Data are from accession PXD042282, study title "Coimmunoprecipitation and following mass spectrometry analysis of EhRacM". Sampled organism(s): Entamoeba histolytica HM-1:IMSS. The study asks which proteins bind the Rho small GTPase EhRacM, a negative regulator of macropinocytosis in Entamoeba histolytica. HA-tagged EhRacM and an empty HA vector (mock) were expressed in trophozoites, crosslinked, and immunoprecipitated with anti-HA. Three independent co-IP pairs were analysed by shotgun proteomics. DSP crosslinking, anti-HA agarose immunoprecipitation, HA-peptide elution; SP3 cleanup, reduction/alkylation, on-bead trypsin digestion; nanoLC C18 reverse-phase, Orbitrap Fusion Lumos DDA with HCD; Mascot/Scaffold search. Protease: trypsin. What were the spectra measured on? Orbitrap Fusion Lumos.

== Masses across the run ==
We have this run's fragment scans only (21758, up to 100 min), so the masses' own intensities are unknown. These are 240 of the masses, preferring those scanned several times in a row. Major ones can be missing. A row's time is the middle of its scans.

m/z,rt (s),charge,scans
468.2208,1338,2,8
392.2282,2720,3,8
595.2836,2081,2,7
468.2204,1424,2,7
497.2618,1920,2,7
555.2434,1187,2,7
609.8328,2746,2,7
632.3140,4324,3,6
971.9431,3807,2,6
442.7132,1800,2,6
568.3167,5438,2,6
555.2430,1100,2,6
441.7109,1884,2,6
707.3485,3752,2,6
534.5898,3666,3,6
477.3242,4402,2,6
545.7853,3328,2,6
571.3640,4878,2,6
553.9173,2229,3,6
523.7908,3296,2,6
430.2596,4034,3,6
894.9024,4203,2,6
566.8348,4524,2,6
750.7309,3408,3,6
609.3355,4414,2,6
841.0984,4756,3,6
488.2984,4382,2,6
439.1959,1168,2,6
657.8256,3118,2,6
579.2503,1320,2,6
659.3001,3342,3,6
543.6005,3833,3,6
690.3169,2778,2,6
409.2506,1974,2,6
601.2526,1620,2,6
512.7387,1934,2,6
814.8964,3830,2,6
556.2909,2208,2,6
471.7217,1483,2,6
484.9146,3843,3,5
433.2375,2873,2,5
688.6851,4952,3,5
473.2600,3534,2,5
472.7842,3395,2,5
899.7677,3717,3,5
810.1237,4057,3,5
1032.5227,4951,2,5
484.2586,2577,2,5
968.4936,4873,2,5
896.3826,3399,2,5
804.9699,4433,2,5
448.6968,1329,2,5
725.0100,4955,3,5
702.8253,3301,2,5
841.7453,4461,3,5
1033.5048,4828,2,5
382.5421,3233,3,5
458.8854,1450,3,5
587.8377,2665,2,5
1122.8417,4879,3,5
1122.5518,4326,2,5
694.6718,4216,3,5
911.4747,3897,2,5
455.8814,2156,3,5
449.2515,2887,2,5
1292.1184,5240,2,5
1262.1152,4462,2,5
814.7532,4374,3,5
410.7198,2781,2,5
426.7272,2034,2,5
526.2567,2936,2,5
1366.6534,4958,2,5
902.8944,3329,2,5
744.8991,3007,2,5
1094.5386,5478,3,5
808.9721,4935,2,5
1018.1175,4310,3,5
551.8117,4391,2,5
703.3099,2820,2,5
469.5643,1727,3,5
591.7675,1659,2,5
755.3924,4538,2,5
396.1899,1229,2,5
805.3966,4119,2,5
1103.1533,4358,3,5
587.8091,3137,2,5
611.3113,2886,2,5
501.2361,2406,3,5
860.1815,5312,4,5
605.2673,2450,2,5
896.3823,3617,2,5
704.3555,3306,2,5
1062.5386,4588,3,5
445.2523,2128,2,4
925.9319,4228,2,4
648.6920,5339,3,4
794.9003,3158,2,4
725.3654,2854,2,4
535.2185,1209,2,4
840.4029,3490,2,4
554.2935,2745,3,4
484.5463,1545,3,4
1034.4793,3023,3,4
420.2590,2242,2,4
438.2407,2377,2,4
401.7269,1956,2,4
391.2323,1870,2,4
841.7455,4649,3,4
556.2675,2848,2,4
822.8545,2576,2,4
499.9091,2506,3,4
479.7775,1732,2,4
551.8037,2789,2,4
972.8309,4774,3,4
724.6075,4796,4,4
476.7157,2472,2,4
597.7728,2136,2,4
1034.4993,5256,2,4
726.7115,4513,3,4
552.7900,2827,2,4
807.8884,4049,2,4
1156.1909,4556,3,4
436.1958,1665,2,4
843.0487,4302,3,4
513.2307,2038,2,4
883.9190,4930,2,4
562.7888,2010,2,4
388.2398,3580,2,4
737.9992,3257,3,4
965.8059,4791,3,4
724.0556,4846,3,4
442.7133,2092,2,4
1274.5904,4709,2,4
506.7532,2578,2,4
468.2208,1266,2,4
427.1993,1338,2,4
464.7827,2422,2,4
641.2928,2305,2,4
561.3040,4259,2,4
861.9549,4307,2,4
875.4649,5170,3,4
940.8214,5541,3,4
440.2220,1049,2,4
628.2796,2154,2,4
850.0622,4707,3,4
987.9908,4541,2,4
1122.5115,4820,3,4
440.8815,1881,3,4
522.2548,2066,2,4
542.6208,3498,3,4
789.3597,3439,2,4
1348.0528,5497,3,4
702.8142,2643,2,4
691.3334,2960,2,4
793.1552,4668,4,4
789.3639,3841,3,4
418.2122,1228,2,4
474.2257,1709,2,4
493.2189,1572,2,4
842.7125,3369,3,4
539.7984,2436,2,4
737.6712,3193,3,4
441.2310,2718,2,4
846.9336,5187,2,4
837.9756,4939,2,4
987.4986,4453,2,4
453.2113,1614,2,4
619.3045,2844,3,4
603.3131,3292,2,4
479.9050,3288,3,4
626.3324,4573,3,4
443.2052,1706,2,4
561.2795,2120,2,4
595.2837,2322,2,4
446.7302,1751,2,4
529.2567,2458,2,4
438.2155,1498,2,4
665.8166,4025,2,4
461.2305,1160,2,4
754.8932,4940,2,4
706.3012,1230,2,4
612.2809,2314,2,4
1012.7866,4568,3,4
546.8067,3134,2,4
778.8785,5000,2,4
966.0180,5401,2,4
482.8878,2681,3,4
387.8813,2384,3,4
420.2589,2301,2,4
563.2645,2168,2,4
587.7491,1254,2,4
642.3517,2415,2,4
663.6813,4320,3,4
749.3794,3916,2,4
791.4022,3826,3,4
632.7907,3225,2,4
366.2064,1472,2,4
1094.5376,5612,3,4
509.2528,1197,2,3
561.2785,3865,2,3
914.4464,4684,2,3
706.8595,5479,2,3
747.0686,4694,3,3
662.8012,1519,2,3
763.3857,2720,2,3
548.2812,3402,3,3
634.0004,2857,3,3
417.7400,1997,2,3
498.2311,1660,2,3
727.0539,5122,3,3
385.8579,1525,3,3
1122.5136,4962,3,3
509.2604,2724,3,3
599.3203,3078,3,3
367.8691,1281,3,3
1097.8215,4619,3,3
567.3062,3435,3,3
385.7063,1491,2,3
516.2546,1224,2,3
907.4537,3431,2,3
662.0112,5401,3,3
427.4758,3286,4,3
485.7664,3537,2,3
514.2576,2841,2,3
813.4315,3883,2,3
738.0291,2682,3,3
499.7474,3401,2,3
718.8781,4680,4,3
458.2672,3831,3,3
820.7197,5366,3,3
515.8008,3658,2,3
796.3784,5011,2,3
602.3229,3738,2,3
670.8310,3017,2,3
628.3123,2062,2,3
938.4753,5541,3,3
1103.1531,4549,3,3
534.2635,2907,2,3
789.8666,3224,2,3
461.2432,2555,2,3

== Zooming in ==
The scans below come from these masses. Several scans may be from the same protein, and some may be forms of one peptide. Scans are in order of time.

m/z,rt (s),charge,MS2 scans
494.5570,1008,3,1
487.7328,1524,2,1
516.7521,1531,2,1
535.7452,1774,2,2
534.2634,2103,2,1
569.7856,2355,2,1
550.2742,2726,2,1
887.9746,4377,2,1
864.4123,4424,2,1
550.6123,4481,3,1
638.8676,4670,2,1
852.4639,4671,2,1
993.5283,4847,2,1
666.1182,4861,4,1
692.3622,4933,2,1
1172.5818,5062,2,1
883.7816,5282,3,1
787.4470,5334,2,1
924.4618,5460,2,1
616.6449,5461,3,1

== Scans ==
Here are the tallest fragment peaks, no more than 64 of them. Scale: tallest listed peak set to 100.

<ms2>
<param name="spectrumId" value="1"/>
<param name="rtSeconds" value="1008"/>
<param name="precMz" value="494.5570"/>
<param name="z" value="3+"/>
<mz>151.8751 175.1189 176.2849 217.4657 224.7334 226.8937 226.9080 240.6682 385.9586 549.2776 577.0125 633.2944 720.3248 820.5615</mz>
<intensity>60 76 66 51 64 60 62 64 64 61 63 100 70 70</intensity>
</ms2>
What each peak is: 175.1189: y1, 633.2944: b5, 720.3248: y6
Proposed sequence: KIEM(ox)DESNNETR (very likely)
From: WD repeat-containing protein 75 second beta-propeller domain-containing protein (EHI_069460, C4LWN4)

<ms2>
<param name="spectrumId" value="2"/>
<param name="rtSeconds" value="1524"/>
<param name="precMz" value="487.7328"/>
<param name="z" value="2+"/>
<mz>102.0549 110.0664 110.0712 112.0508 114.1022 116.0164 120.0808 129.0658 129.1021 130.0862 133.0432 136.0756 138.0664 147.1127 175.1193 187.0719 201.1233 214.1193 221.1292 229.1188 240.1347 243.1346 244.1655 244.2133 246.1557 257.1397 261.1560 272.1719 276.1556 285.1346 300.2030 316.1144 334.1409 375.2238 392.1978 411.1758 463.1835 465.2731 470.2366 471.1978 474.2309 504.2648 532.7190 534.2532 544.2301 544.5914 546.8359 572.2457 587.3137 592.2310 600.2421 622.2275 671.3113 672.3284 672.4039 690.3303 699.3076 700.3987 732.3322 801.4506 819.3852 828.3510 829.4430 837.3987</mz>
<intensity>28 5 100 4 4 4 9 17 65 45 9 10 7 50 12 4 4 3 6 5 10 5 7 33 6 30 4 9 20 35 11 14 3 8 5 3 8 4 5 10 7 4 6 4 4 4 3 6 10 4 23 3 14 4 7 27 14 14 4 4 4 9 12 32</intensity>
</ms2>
What each peak is: 102.0549: Imm-E, 110.0712: Imm-H, 120.0808: Imm-F, 129.1021: y1-H2O, 130.0862: y1-NH3, 147.1127: y1, 187.0719: internal GE, 201.1233: internal EV-CO, 229.1188: internal EV, 257.1397: a2, 276.1556: y2, 285.1346: b2, 316.1144: internal GEE, 334.1409: internal FGE, 375.2238: y3, 463.1835: internal FGEE, 471.1978: b4, 504.2648: y4, 572.2457: a5, 600.2421: b5, 671.3113: a6, 690.3303: y6, 699.3076: b6, 819.3852: y7-H2O, 828.3510: b7, 837.3987: y7
Proposed sequence: HFGEEVEK (near certain)
From: Ubiquitin carboxyl-terminal hydrolase, putative (EHI_200820, C4M3Y7)

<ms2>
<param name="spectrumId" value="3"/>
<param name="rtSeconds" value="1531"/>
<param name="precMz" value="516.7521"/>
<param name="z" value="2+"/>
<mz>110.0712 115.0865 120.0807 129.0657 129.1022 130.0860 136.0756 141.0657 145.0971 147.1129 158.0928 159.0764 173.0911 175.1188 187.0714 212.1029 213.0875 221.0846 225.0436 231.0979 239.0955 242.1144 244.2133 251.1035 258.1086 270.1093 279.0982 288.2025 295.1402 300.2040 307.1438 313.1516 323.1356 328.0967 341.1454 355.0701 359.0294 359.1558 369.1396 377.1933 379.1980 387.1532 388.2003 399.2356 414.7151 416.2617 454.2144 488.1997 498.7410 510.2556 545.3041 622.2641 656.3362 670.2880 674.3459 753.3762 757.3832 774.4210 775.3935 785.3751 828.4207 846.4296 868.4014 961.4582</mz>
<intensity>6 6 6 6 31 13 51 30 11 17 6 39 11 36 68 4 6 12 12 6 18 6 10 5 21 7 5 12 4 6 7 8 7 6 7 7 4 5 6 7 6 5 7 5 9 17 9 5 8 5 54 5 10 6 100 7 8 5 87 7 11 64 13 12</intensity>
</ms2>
What each peak is: 145.0971: internal AT-CO, 158.0928: y1-NH3, 159.0764: a2, 173.0911: internal AT, 175.1188: y1, 187.0714: b2, 213.0875: internal TE-H2O, 231.0979: internal TE, 258.1086: b3, 288.2025: y2, 341.1454: b4-H2O, 359.1558: b4, 369.1396: internal EEQ-H2O, 379.1980: y6-H2O++, 387.1532: internal EEQ, 388.2003: y6++, 399.2356: y3-NH3, 414.7151: y7-H2O++, 416.2617: y3, 488.1997: b5, 545.3041: y4, 656.3362: y5-H2O, 674.3459: y5, 757.3832: y6-H2O, 775.3935: y6, 828.4207: y7-H2O, 846.4296: y7, 961.4582: y8
Proposed sequence: ADATEEQIR (near certain)
From: deoxyribose-phosphate aldolase (EHI_121800, C4M5C6)

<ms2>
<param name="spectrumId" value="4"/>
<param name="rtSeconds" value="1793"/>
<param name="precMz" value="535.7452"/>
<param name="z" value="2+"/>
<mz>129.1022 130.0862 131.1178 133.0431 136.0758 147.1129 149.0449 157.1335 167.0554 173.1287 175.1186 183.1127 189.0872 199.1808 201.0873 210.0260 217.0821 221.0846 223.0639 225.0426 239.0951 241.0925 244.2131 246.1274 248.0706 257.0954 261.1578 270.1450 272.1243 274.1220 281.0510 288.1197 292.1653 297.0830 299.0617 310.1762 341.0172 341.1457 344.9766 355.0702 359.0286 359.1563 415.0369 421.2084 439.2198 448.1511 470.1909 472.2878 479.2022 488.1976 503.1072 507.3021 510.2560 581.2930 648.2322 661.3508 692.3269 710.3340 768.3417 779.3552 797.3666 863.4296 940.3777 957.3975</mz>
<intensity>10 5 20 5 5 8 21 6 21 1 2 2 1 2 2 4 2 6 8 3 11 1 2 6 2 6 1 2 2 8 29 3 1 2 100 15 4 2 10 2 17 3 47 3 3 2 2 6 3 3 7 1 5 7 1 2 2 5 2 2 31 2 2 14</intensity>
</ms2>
What each peak is: 129.1022: y1-H2O, 130.0862: y1-NH3, 133.0431: Imm-C(cam), 136.0758: Imm-Y, 147.1129: y1, 246.1274: a2, 272.1243: internal EAA, 274.1220: b2, 288.1197: internal SEA, 292.1653: y2-H2O, 310.1762: y2, 359.1563: internal SEAA, 421.2084: y3-H2O, 439.2198: y3, 448.1511: internal C(cam)SEA, 479.2022: y8++, 510.2560: y4, 581.2930: y5, 692.3269: y6-H2O, 710.3340: y6, 779.3552: y7-H2O, 797.3666: y7, 940.3777: y8-NH3, 957.3975: y8
Proposed sequence: LC(cam)SEAAEYK (near certain)
From: deoxyribose-phosphate aldolase (EHI_121800, C4M5C6)

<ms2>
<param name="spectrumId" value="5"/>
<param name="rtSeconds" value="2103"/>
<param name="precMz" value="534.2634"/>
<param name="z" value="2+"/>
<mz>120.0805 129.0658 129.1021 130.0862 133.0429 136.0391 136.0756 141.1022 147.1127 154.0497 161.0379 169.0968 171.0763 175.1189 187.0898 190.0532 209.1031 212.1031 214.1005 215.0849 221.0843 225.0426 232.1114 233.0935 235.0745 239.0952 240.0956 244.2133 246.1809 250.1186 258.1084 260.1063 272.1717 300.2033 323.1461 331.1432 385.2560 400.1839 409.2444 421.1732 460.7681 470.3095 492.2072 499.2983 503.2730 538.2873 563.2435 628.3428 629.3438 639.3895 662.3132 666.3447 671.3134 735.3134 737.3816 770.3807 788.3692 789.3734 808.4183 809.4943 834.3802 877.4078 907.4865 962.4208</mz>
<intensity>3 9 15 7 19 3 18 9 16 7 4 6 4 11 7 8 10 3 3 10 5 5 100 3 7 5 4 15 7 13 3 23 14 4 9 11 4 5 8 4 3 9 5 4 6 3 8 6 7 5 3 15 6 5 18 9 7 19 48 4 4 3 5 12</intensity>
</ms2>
What each peak is: 129.0658: internal AG, 129.1021: y1-H2O, 130.0862: y1-NH3, 133.0429: a1, 136.0756: Imm-Y, 147.1127: y1, 232.1114: a2, 240.0956: internal GAE-H2O, 246.1809: y2, 258.1084: internal GAE, 260.1063: b2, 331.1432: b3, 409.2444: y3, 421.1732: internal GAEY, 538.2873: y4, 666.3447: y6, 737.3816: y7, 808.4183: y8, 907.4865: y9
Proposed sequence: C(cam)VAAGAEYVK (near certain)
From: deoxyribose-phosphate aldolase (EHI_121800, C4M5C6)
Further peaks fit a co-eluting peptide: NYC(cam)ENPIR, charge 2, m/z 533.24; its peaks: 175.1189: y1, 385.2560: y3, 499.2983: y4, 628.3428: y5, 788.3692: y6

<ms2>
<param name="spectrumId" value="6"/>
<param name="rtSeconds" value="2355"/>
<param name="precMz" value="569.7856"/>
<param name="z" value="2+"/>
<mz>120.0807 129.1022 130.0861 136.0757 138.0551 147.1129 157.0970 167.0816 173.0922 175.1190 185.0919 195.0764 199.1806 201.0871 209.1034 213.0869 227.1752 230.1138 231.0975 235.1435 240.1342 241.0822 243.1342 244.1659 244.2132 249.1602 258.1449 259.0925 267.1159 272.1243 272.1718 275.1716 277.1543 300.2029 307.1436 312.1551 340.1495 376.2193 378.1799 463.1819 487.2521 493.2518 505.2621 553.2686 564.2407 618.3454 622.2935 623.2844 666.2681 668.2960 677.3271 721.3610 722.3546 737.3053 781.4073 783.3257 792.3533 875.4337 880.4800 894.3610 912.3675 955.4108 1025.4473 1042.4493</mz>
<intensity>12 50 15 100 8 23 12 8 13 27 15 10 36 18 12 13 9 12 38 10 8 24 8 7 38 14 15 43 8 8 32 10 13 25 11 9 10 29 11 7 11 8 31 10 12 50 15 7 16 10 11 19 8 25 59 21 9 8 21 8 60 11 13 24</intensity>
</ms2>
What each peak is: 129.1022: y1-H2O, 130.0861: y1-NH3, 136.0757: Imm-Y, 147.1129: y1, 231.0975: a2, 241.0822: b2-H2O, 258.1449: y2-NH3, 259.0925: b2, 275.1716: y2, 340.1495: b3-H2O, 376.2193: y3, 487.2521: y4-H2O, 505.2621: y4, 618.3454: y5, 781.4073: y6, 880.4800: y7
Proposed sequence: EEVYLETQK (near certain)
From: Uncharacterized protein (EHI_143620, C4M808)

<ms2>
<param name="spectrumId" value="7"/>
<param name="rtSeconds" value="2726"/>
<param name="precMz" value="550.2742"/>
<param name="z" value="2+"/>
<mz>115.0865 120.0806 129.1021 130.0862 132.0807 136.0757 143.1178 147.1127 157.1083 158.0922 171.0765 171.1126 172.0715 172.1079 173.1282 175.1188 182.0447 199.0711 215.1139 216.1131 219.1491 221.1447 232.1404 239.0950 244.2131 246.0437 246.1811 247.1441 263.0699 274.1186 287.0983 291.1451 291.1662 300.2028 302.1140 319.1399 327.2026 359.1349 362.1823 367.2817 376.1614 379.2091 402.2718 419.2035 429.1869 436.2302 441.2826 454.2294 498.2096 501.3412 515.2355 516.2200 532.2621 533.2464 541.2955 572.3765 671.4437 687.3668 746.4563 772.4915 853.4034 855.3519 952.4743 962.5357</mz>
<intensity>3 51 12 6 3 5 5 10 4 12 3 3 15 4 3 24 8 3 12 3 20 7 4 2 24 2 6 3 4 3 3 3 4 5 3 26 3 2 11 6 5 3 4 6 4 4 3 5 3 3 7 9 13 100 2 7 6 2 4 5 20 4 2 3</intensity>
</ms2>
What each peak is: 120.0806: Imm-F, 129.1021: y1-H2O, 130.0862: y1-NH3, 136.0757: Imm-Y, 147.1127: y1, 219.1491: a2, 247.1441: b2, 287.0983: internal GND, 291.1662: y3, 454.2294: y4, 853.4034: y8, 952.4743: y9
Proposed sequence: FVGNDLYGSK (near certain)
From: Exportin 1 family protein (EHI_107080, C4M149)

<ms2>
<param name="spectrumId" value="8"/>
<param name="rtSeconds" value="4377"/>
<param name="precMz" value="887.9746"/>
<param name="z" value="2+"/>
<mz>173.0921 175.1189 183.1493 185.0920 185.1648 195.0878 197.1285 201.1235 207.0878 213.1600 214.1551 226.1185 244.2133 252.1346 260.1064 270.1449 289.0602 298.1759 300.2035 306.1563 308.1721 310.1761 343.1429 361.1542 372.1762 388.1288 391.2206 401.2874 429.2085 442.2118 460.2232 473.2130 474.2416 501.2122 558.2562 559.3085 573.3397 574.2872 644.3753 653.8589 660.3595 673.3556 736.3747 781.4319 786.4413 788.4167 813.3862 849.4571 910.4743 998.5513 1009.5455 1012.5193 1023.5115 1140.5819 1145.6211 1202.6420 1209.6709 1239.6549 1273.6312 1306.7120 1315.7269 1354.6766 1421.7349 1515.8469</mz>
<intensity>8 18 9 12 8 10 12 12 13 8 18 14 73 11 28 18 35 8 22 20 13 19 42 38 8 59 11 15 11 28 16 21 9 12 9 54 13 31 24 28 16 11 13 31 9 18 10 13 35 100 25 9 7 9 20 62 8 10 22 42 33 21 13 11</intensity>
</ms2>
What each peak is: 252.1346: internal ATP-H2O, 260.1064: b2, 270.1449: internal ATP, 343.1429: b3-H2O, 361.1542: b3, 442.2118: b4-H2O, 460.2232: b4, 474.2416: internal C(cam)TVI, 559.3085: y5, 660.3595: y6, 788.4167: y8, 998.5513: y10, 1145.6211: y11, 1202.6420: y12, 1315.7269: y13, 1515.8469: y15
Proposed sequence: VC(cam)TVIGFPLGATPSEVK (near certain)
From: deoxyribose-phosphate aldolase (EHI_121800, C4M5C6)

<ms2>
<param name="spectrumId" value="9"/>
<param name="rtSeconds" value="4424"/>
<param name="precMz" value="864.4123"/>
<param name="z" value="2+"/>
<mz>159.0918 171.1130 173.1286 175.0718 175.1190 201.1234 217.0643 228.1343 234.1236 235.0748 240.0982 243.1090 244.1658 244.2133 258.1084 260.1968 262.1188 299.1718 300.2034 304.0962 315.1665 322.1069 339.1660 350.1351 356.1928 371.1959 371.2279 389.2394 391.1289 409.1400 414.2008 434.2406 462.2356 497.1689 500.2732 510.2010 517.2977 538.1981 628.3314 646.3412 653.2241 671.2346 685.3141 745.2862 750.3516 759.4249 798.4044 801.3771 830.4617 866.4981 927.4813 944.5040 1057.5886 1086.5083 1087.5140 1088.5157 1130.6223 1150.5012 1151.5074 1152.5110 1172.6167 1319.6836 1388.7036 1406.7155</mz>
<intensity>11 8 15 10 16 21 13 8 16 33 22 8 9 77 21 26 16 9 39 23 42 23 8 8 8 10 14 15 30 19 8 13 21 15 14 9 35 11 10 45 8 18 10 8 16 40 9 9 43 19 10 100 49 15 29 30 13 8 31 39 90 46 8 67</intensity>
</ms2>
What each peak is: 175.0718: b2, 217.0643: internal SM(ox)-H2O, 228.1343: internal IN, 235.0748: internal SM(ox), 258.1084: b3-CH4SO, 260.1968: y2, 299.1718: internal INA, 304.0962: b3-H2O, 322.1069: b3, 350.1351: internal SFD, 371.2279: y3-H2O, 389.2394: y3, 391.1289: b4-H2O, 409.1400: b4, 414.2008: internal DINA, 497.1689: internal M(ox)SFD, 500.2732: y4-NH3, 517.2977: y4, 538.1981: b5-H2O, 628.3314: y5-H2O, 646.3412: y5, 653.2241: b6-H2O, 671.2346: b6, 759.4249: y6, 830.4617: y7, 927.4813: y8-NH3, 944.5040: y8, 1057.5886: y9, 1172.6167: y10, 1319.6836: y11, 1388.7036: y12-H2O, 1406.7155: y12
Proposed sequence: SSM(ox)SFDINALEQEIK (near certain)
From: Ubiquitin carboxyl-terminal hydrolase, putative (EHI_200820, C4M3Y7)

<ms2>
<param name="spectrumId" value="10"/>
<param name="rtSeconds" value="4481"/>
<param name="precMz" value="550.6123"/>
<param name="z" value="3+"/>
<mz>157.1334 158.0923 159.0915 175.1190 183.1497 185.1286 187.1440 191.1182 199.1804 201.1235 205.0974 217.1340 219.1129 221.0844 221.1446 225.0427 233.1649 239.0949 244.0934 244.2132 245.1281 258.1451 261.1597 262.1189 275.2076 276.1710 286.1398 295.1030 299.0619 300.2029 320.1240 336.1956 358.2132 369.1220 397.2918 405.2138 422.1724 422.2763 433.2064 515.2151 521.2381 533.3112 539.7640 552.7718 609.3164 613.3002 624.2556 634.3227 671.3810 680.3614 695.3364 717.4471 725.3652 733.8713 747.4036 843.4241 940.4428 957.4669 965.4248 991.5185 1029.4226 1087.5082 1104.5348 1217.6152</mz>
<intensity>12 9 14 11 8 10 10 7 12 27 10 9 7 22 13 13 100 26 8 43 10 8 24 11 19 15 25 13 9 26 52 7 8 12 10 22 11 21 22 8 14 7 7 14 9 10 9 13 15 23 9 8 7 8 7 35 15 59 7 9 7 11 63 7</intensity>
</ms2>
What each peak is: 205.0974: internal FG, 233.1649: a2, 261.1597: b2, 262.1189: internal FN, 275.2076: y2, 276.1710: internal FK, 286.1398: internal GDI, 320.1240: internal FGD, 405.2138: a4, 422.2763: y3, 433.2064: b4, 533.3112: y4-H2O, 552.7718: y8++, 609.3164: y9++, 680.3614: y5, 695.3364: y11++, 843.4241: y6, 940.4428: y7-NH3, 957.4669: y7, 1087.5082: y8-NH3, 1104.5348: y8, 1217.6152: y9
Proposed sequence: LFGDIFNYEEFKK (near certain)
From: Ubiquitin carboxyl-terminal hydrolase, putative (EHI_200820, C4M3Y7)

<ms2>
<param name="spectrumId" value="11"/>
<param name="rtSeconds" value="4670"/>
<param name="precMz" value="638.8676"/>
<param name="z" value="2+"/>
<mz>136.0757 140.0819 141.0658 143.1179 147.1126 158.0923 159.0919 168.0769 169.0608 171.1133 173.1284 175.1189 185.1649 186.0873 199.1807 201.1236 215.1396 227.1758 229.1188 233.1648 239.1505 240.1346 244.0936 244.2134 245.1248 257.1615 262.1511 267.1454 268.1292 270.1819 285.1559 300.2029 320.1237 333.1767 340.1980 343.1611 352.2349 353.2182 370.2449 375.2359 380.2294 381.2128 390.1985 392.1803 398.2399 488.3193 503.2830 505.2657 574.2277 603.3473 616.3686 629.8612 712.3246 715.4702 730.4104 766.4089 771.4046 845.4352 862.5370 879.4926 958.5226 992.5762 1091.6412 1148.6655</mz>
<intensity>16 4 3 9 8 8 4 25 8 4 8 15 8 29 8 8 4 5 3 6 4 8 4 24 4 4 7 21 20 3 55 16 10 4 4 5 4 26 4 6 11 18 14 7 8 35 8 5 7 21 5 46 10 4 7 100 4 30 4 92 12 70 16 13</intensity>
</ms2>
What each peak is: 136.0757: Imm-Y, 158.0923: a2, 168.0769: b2-H2O, 169.0608: b2-NH3, 173.1284: internal LS-CO, 175.1189: y1, 186.0873: b2, 199.1807: internal II-CO, 201.1236: internal LS, 227.1758: internal II, 229.1188: internal DL, 245.1248: y2-NH3, 257.1615: a3, 262.1511: y2, 267.1454: b3-H2O, 268.1292: b3-NH3, 270.1819: internal GVI, 285.1559: b3, 370.2449: a4, 375.2359: y3, 380.2294: b4-H2O, 381.2128: b4-NH3, 392.1803: internal IYD, 398.2399: b4, 488.3193: y4, 505.2657: internal IIYD, 603.3473: y5, 629.8612: p-H2O++, 766.4089: y6, 771.4046: b7-H2O, 879.4926: y7, 992.5762: y8, 1091.6412: y9, 1148.6655: y10
Proposed sequence: QGVIIYDLLSR (near certain)
From: WD repeat-containing protein 75 second beta-propeller domain-containing protein (EHI_069460, C4LWN4)

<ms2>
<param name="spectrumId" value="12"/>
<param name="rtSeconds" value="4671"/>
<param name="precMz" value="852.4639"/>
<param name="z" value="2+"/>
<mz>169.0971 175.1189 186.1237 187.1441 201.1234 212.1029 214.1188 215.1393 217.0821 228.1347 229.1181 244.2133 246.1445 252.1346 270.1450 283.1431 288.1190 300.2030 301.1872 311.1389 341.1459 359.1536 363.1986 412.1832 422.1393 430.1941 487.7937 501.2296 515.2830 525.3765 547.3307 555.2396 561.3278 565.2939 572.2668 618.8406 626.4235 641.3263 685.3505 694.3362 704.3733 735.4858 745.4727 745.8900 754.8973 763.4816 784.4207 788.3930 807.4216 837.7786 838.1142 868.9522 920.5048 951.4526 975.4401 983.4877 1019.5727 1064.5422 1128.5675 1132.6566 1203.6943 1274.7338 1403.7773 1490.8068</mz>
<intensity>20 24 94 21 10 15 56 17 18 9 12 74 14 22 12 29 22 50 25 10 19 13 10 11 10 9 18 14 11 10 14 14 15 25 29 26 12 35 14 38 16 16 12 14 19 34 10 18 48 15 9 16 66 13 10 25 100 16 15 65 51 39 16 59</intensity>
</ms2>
What each peak is: 175.1189: y1, 186.1237: a2, 214.1188: b2, 217.0821: internal SE, 283.1431: b3-H2O, 288.1190: internal SEA, 359.1536: internal SEAA, 363.1986: y3, 412.1832: b4-H2O, 430.1941: b4, 501.2296: b5, 555.2396: b6-NH3, 565.2939: y5, 572.2668: b6, 685.3505: b7, 694.3362: y6, 784.4207: b8, 807.4216: y7, 920.5048: y8, 1019.5727: y9, 1132.6566: y10, 1203.6943: y11, 1274.7338: y12, 1403.7773: y13, 1490.8068: y14
Proposed sequence: NVSEAAIVLLETTSTR (near certain)
From: Exportin 1 family protein (EHI_107080, C4M149)

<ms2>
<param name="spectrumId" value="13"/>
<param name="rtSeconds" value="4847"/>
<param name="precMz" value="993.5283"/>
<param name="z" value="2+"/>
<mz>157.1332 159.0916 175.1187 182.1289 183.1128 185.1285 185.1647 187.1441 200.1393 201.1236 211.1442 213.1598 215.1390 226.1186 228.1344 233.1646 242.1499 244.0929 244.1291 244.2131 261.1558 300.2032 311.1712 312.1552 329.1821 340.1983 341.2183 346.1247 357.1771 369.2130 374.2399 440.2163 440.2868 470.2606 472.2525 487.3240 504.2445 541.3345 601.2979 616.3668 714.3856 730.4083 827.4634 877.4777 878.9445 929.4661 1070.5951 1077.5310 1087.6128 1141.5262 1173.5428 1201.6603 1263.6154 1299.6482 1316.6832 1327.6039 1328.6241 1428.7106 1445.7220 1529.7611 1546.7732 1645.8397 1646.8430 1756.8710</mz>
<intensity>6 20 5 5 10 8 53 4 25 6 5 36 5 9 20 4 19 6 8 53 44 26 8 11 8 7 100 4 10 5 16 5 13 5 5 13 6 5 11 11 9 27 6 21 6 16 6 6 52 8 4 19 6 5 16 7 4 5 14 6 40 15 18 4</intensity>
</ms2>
What each peak is: 183.1128: internal VT-H2O, 185.1647: a2, 200.1393: internal QV-CO, 201.1236: internal VT, 211.1442: internal PL, 213.1598: b2, 228.1344: internal QV, 242.1499: internal IQ, 244.0929: internal NE, 244.1291: y2-NH3, 261.1558: y2, 311.1712: internal QVT-H2O, 329.1821: internal QVT, 341.2183: b3, 346.1247: internal TED, 357.1771: internal NEL, 374.2399: y3, 440.2163: internal DNPL, 440.2868: b4, 470.2606: internal NELI, 472.2525: internal NPLF, 487.3240: y4, 504.2445: internal LFNE, 541.3345: b5, 601.2979: internal PLFNE, 616.3668: y5, 714.3856: internal PLFNEL, 730.4083: y6, 877.4777: y7, 878.9445: y15-NH3++, 1070.5951: y9-NH3, 1087.6128: y9, 1201.6603: y10, 1299.6482: y11-NH3, 1316.6832: y11, 1428.7106: y12-NH3, 1445.7220: y12, 1529.7611: y13-NH3, 1546.7732: y13, 1645.8397: y14, 1646.8430: y14 13C, 1756.8710: y15-NH3
Proposed sequence: VIQVTEDNPLFNELINK (near certain)
From: Ubiquitin carboxyl-terminal hydrolase, putative (EHI_200820, C4M3Y7)

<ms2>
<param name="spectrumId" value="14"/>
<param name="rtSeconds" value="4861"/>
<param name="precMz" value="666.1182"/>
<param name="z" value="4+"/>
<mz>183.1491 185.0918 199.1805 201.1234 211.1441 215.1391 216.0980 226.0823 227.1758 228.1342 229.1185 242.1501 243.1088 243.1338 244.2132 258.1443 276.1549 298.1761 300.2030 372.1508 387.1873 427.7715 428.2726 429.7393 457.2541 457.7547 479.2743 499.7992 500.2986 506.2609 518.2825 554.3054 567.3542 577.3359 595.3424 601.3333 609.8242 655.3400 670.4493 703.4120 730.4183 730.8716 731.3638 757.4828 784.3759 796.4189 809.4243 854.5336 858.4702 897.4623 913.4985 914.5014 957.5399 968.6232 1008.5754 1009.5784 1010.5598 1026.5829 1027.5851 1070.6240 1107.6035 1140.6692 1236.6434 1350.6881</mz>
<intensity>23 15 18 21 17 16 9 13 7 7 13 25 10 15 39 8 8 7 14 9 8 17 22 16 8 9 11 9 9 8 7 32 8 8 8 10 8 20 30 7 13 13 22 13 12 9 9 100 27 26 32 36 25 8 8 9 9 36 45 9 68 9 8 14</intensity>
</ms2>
What each peak is: 201.1234: a2, 229.1185: b2, 258.1443: y2-H2O, 276.1549: y2, 372.1508: internal QNE, 387.1873: y3-H2O, 429.7393: b7++, 479.2743: b8++, 518.2825: y4, 554.3054: y9++, 567.3542: b5, 601.3333: internal PIYQV, 609.8242: y10-H2O++, 655.3400: y5, 703.4120: internal PILEHI, 730.4183: b6, 730.8716: y12-H2O++, 731.3638: y12-NH3++, 784.3759: y6, 796.4189: y13++, 858.4702: b7, 897.4623: y7, 957.5399: b8, 1010.5598: y8, 1070.6240: b9, 1107.6035: y9, 1236.6434: y10, 1350.6881: y11
Proposed sequence: IDKPIYQVLLQNEPILEHIEEK (near certain)
From: Uncharacterized protein (EHI_143620, C4M808)
Further peaks fit a co-eluting peptide: IETKPLSSGIIPSPLSLLK, charge 3, m/z 665.07; its peaks: 243.1338: b2, 670.4493: y6, 757.4828: y7, 854.5336: y8, 913.4985: b9, 1026.5829: b10

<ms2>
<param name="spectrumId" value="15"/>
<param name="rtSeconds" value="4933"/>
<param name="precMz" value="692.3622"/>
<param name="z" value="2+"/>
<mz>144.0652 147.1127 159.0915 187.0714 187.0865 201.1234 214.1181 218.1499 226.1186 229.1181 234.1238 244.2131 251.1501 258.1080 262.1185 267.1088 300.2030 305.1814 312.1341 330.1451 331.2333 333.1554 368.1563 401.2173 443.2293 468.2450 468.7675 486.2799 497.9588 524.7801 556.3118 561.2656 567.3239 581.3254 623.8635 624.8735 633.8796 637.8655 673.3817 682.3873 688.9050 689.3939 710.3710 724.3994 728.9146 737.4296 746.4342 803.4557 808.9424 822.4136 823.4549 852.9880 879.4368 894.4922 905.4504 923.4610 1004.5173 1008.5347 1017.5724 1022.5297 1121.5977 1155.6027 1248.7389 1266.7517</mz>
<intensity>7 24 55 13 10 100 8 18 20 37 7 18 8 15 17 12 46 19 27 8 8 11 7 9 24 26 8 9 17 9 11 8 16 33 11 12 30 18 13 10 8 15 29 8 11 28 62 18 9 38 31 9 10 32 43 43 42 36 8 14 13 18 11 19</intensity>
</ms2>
What each peak is: 147.1127: y1, 201.1234: a2, 229.1181: b2, 305.1814: y3, 333.1554: internal FNA, 468.2450: y4, 561.2656: b5, 581.3254: y5, 710.3710: y6, 823.4549: y7, 894.4922: y8, 1008.5347: y9, 1155.6027: y10
Proposed sequence: DLFNALELYGTK (near certain)
From: Ubiquitin carboxyl-terminal hydrolase, putative (EHI_200820, C4M3Y7)

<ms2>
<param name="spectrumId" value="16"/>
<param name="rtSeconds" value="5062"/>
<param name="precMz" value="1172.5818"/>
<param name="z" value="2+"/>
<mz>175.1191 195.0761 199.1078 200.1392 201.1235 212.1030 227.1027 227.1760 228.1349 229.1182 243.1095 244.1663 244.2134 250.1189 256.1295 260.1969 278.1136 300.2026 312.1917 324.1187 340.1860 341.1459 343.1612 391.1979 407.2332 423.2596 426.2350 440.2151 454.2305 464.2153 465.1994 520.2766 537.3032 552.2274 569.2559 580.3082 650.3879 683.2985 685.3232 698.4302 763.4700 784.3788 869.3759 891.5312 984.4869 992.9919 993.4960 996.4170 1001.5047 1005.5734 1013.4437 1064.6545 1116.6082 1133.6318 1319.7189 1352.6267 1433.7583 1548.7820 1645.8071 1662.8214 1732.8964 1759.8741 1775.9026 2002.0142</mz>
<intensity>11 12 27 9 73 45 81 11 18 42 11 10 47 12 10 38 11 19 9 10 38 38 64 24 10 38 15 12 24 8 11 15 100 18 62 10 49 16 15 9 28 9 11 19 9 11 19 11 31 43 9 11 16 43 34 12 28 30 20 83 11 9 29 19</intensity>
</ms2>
What each peak is: 199.1078: internal PE-CO, 200.1392: internal IN-CO, 201.1235: a2, 212.1030: internal NP, 227.1027: internal PE, 227.1760: internal LI, 228.1349: internal IN, 229.1182: b2, 243.1095: internal QN, 250.1189: internal NY-CO, 260.1969: y2, 278.1136: internal NY, 340.1860: internal PEI, 341.1459: internal NPE, 343.1612: b3, 391.1979: internal INY, 423.2596: y3, 440.2151: b4, 454.2305: internal INPE, 520.2766: y4-NH3, 537.3032: y4, 552.2274: b5-NH3, 569.2559: b5, 650.3879: y5, 683.2985: internal PEINDN, 763.4700: y6, 891.5312: y7, 992.9919: y16-NH3++, 993.4960: y16-NH3++ 13C, 1001.5047: y16++, 1005.5734: y8, 1116.6082: y9-NH3, 1133.6318: y9, 1319.7189: y10, 1433.7583: y11, 1548.7820: y12, 1645.8071: y13-NH3, 1662.8214: y13, 1775.9026: y14, 2002.0142: y16
Proposed sequence: DINPEINDNWQNQLINYIK (near certain)
From: Uncharacterized protein (EHI_143620, C4M808)

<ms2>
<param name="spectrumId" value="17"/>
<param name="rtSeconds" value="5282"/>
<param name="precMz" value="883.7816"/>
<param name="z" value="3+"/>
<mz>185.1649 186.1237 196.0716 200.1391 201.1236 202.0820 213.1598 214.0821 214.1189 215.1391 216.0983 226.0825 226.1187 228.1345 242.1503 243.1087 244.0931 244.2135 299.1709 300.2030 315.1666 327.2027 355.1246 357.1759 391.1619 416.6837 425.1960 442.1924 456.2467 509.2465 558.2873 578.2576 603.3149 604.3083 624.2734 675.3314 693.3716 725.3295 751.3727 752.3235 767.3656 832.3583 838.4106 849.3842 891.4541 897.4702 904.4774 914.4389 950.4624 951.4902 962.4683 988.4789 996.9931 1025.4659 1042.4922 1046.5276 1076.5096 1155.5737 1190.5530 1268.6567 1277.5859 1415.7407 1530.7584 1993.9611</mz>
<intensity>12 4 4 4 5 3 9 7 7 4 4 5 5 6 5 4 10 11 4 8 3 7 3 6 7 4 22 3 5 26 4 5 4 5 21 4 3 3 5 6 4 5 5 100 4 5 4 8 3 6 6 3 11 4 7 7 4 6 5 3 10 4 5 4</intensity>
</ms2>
What each peak is: 214.0821: b3-H2O, 442.1924: b5-NH3, 558.2873: b6, 604.3083: y5, 751.3727: y6, 914.4389: y7, 988.4789: y16-NH3++, 996.9931: y16++, 1025.4659: y8-NH3, 1042.4922: y8, 1046.5276: y17++, 1155.5737: y9, 1268.6567: y10, 1415.7407: y11, 1530.7584: y12
Proposed sequence: GSSINVVPDLHDFLIQYFNSQQK (very likely)
From: Ubiquitin carboxyl-terminal hydrolase, putative (EHI_200820, C4M3Y7)

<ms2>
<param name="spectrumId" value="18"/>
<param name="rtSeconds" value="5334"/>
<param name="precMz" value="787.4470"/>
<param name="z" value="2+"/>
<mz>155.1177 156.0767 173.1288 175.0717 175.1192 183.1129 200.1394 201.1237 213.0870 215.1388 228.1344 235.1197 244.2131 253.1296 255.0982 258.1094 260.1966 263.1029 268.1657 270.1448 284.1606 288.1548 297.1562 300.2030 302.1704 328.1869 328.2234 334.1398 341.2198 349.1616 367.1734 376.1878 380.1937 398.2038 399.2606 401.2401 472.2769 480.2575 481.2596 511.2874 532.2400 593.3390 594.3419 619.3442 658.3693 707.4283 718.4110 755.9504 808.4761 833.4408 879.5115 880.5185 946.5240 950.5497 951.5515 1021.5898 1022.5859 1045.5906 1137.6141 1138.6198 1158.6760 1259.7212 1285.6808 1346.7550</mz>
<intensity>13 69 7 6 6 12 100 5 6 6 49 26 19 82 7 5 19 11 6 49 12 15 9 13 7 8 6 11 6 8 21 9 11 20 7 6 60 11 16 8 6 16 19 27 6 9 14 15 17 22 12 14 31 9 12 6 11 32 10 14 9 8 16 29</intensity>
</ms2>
What each peak is: 200.1394: a2, 228.1344: b2, 260.1966: y2, 284.1606: internal IST-H2O, 297.1562: b3-H2O, 302.1704: internal IST, 328.1869: internal VLD, 398.2038: b4-H2O, 401.2401: internal STIV, 472.2769: y4, 511.2874: b5-H2O, 619.3442: y5, 718.4110: y6, 833.4408: y7, 946.5240: y8, 1045.5906: y9, 1158.6760: y10, 1259.7212: y11, 1346.7550: y12
Proposed sequence: NISTIVLDVFPDLK (near certain)
From: Ubiquitin carboxyl-terminal hydrolase, putative (EHI_200820, C4M3Y7)

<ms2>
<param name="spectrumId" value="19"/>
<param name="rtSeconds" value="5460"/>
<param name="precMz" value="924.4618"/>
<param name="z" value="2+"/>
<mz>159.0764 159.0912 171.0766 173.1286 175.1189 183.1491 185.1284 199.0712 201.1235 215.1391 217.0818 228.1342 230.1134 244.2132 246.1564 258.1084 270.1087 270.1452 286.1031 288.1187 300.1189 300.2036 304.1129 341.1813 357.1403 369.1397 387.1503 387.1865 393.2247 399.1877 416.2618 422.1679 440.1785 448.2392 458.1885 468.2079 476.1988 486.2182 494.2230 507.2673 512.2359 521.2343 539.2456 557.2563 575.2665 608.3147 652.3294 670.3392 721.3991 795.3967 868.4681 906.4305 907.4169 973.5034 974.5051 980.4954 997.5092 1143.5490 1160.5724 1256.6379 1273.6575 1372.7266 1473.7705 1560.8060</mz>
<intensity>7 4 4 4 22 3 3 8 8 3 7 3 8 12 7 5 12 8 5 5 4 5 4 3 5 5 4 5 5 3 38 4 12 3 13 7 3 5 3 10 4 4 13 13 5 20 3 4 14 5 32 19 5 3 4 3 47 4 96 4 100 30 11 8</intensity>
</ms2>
What each peak is: 159.0764: b2, 173.1286: internal TV-CO, 175.1189: y1, 199.0712: internal SE-H2O, 201.1235: internal TV, 215.1391: internal LT, 217.0818: internal SE, 246.1564: y2, 270.1087: b3-H2O, 286.1031: internal SES-H2O, 288.1187: b3, 304.1129: internal SES, 357.1403: b4-H2O, 393.2247: y3, 422.1679: internal YEF-H2O, 440.1785: internal YEF, 458.1885: b5-H2O, 476.1988: b5, 507.2673: y4, 557.2563: b6-H2O, 575.2665: b6, 608.3147: y5, 670.3392: b7-H2O, 721.3991: y6, 868.4681: y7, 997.5092: y8, 1143.5490: y9-NH3, 1160.5724: y9, 1256.6379: y10-NH3, 1273.6575: y10, 1372.7266: y11, 1473.7705: y12, 1560.8060: y13
Proposed sequence: ASESTVLYEFLTNFAR (near certain)
From: Exportin 1 family protein (EHI_107080, C4M149)

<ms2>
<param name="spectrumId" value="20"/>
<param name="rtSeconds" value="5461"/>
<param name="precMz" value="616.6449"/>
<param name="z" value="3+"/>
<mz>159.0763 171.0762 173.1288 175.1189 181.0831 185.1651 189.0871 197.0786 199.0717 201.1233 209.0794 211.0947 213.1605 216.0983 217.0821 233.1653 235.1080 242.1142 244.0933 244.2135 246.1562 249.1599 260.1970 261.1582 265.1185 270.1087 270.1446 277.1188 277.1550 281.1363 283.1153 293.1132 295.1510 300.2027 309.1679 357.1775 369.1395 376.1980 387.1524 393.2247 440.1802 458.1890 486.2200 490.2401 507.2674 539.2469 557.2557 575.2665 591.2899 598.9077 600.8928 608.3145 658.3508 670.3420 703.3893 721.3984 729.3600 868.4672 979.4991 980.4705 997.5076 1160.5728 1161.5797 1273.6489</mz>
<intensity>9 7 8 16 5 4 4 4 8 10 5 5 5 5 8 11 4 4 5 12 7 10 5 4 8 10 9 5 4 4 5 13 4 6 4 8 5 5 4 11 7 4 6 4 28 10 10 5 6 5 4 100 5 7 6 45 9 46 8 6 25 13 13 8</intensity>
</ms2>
The same neutral mass as scan 19, in a different charge state and at about the same time. Recurring here: that scan's y3, y4, y5, y6, y7, y8, y9 and y10.
What each peak is: 159.0763: b2, 171.0762: internal ST-H2O, 173.1288: internal TV-CO, 175.1189: y1, 185.1651: internal VL-CO, 189.0871: internal ST, 199.0717: internal SE-H2O, 201.1233: internal TV, 213.1605: internal VL, 216.0983: internal TN, 217.0821: internal SE, 233.1653: internal FL-CO, 246.1562: y2, 249.1599: internal LY-CO, 261.1582: internal FL, 265.1185: internal YE-CO, 270.1087: b3-H2O, 277.1188: internal EF, 277.1550: internal LY, 293.1132: internal YE, 376.1980: y3-NH3, 393.2247: y3, 440.1802: internal YEF, 458.1890: b5-H2O, 490.2401: y4-NH3, 507.2674: y4, 557.2557: b6-H2O, 575.2665: b6, 591.2899: y5-NH3, 608.3145: y5, 670.3420: b7-H2O, 703.3893: y6-H2O, 721.3984: y6, 868.4672: y7, 979.4991: y8-H2O, 997.5076: y8, 1160.5728: y9, 1161.5797: y9 13C, 1273.6489: y10
Proposed sequence: ASESTVLYEFLTNFAR (near certain)
From: Exportin 1 family protein (EHI_107080, C4M149)

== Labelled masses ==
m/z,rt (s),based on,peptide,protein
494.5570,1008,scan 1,KIEM(ox)DESNNETR,WD repeat-containing protein 75 second beta-propeller domain-containing protein (C4LWN4)
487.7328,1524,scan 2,HFGEEVEK,"Ubiquitin carboxyl-terminal hydrolase, putative (C4M3Y7)"
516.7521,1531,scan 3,ADATEEQIR,deoxyribose-phosphate aldolase (C4M5C6)
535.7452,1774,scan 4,LC(cam)SEAAEYK,deoxyribose-phosphate aldolase (C4M5C6)
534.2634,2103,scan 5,C(cam)VAAGAEYVK,deoxyribose-phosphate aldolase (C4M5C6)
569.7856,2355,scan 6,EEVYLETQK,Uncharacterized protein (C4M808)
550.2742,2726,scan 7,FVGNDLYGSK,Exportin 1 family protein (C4M149)
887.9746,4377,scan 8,VC(cam)TVIGFPLGATPSEVK,deoxyribose-phosphate aldolase (C4M5C6)
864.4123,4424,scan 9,SSM(ox)SFDINALEQEIK,"Ubiquitin carboxyl-terminal hydrolase, putative (C4M3Y7)"
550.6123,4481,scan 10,LFGDIFNYEEFKK,"Ubiquitin carboxyl-terminal hydrolase, putative (C4M3Y7)"
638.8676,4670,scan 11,QGVIIYDLLSR,WD repeat-containing protein 75 second beta-propeller domain-containing protein (C4LWN4)
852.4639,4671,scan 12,NVSEAAIVLLETTSTR,Exportin 1 family protein (C4M149)
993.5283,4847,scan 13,VIQVTEDNPLFNELINK,"Ubiquitin carboxyl-terminal hydrolase, putative (C4M3Y7)"
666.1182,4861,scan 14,IDKPIYQVLLQNEPILEHIEEK,Uncharacterized protein (C4M808)
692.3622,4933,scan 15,DLFNALELYGTK,"Ubiquitin carboxyl-terminal hydrolase, putative (C4M3Y7)"
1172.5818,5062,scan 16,DINPEINDNWQNQLINYIK,Uncharacterized protein (C4M808)
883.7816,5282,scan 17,GSSINVVPDLHDFLIQYFNSQQK,"Ubiquitin carboxyl-terminal hydrolase, putative (C4M3Y7)"
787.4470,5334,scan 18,NISTIVLDVFPDLK,"Ubiquitin carboxyl-terminal hydrolase, putative (C4M3Y7)"
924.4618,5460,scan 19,ASESTVLYEFLTNFAR,Exportin 1 family protein (C4M149)
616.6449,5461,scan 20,ASESTVLYEFLTNFAR,Exportin 1 family protein (C4M149)

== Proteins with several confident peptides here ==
- Scans 1 and 11: 2 peptides of WD repeat-containing protein 75 second beta-propeller domain-containing protein (EHI_069460, C4LWN4). These scans cover residues 545-555 and 666-677 of its 710 residues.
- Scans 2, 9, 10, 13, 15, 17 and 18: 7 peptides of Ubiquitin carboxyl-terminal hydrolase, putative (EHI_200820, C4M3Y7). These scans cover residues 149-161, 464-480, 954-961, 1137-1159, 1195-1206, 1862-1875 and 2122-2136 of its 2181 residues.
- Scans 3, 4, 5 and 8: 4 peptides of deoxyribose-phosphate aldolase (EHI_121800, C4M5C6). These scans cover residues 17-25, 27-35, 60-76 and 145-154 of its 218 residues.
- Scans 6, 14 and 16: 3 peptides of Uncharacterized protein (EHI_143620, C4M808). These scans cover residues 8-29, 335-353 and 563-571 of its 1065 residues.
- Scans 7, 12, 19 and 20: 3 peptides of Exportin 1 family protein (EHI_107080, C4M149). These scans cover residues 330-345, 347-362 and 500-509 of its 884 residues.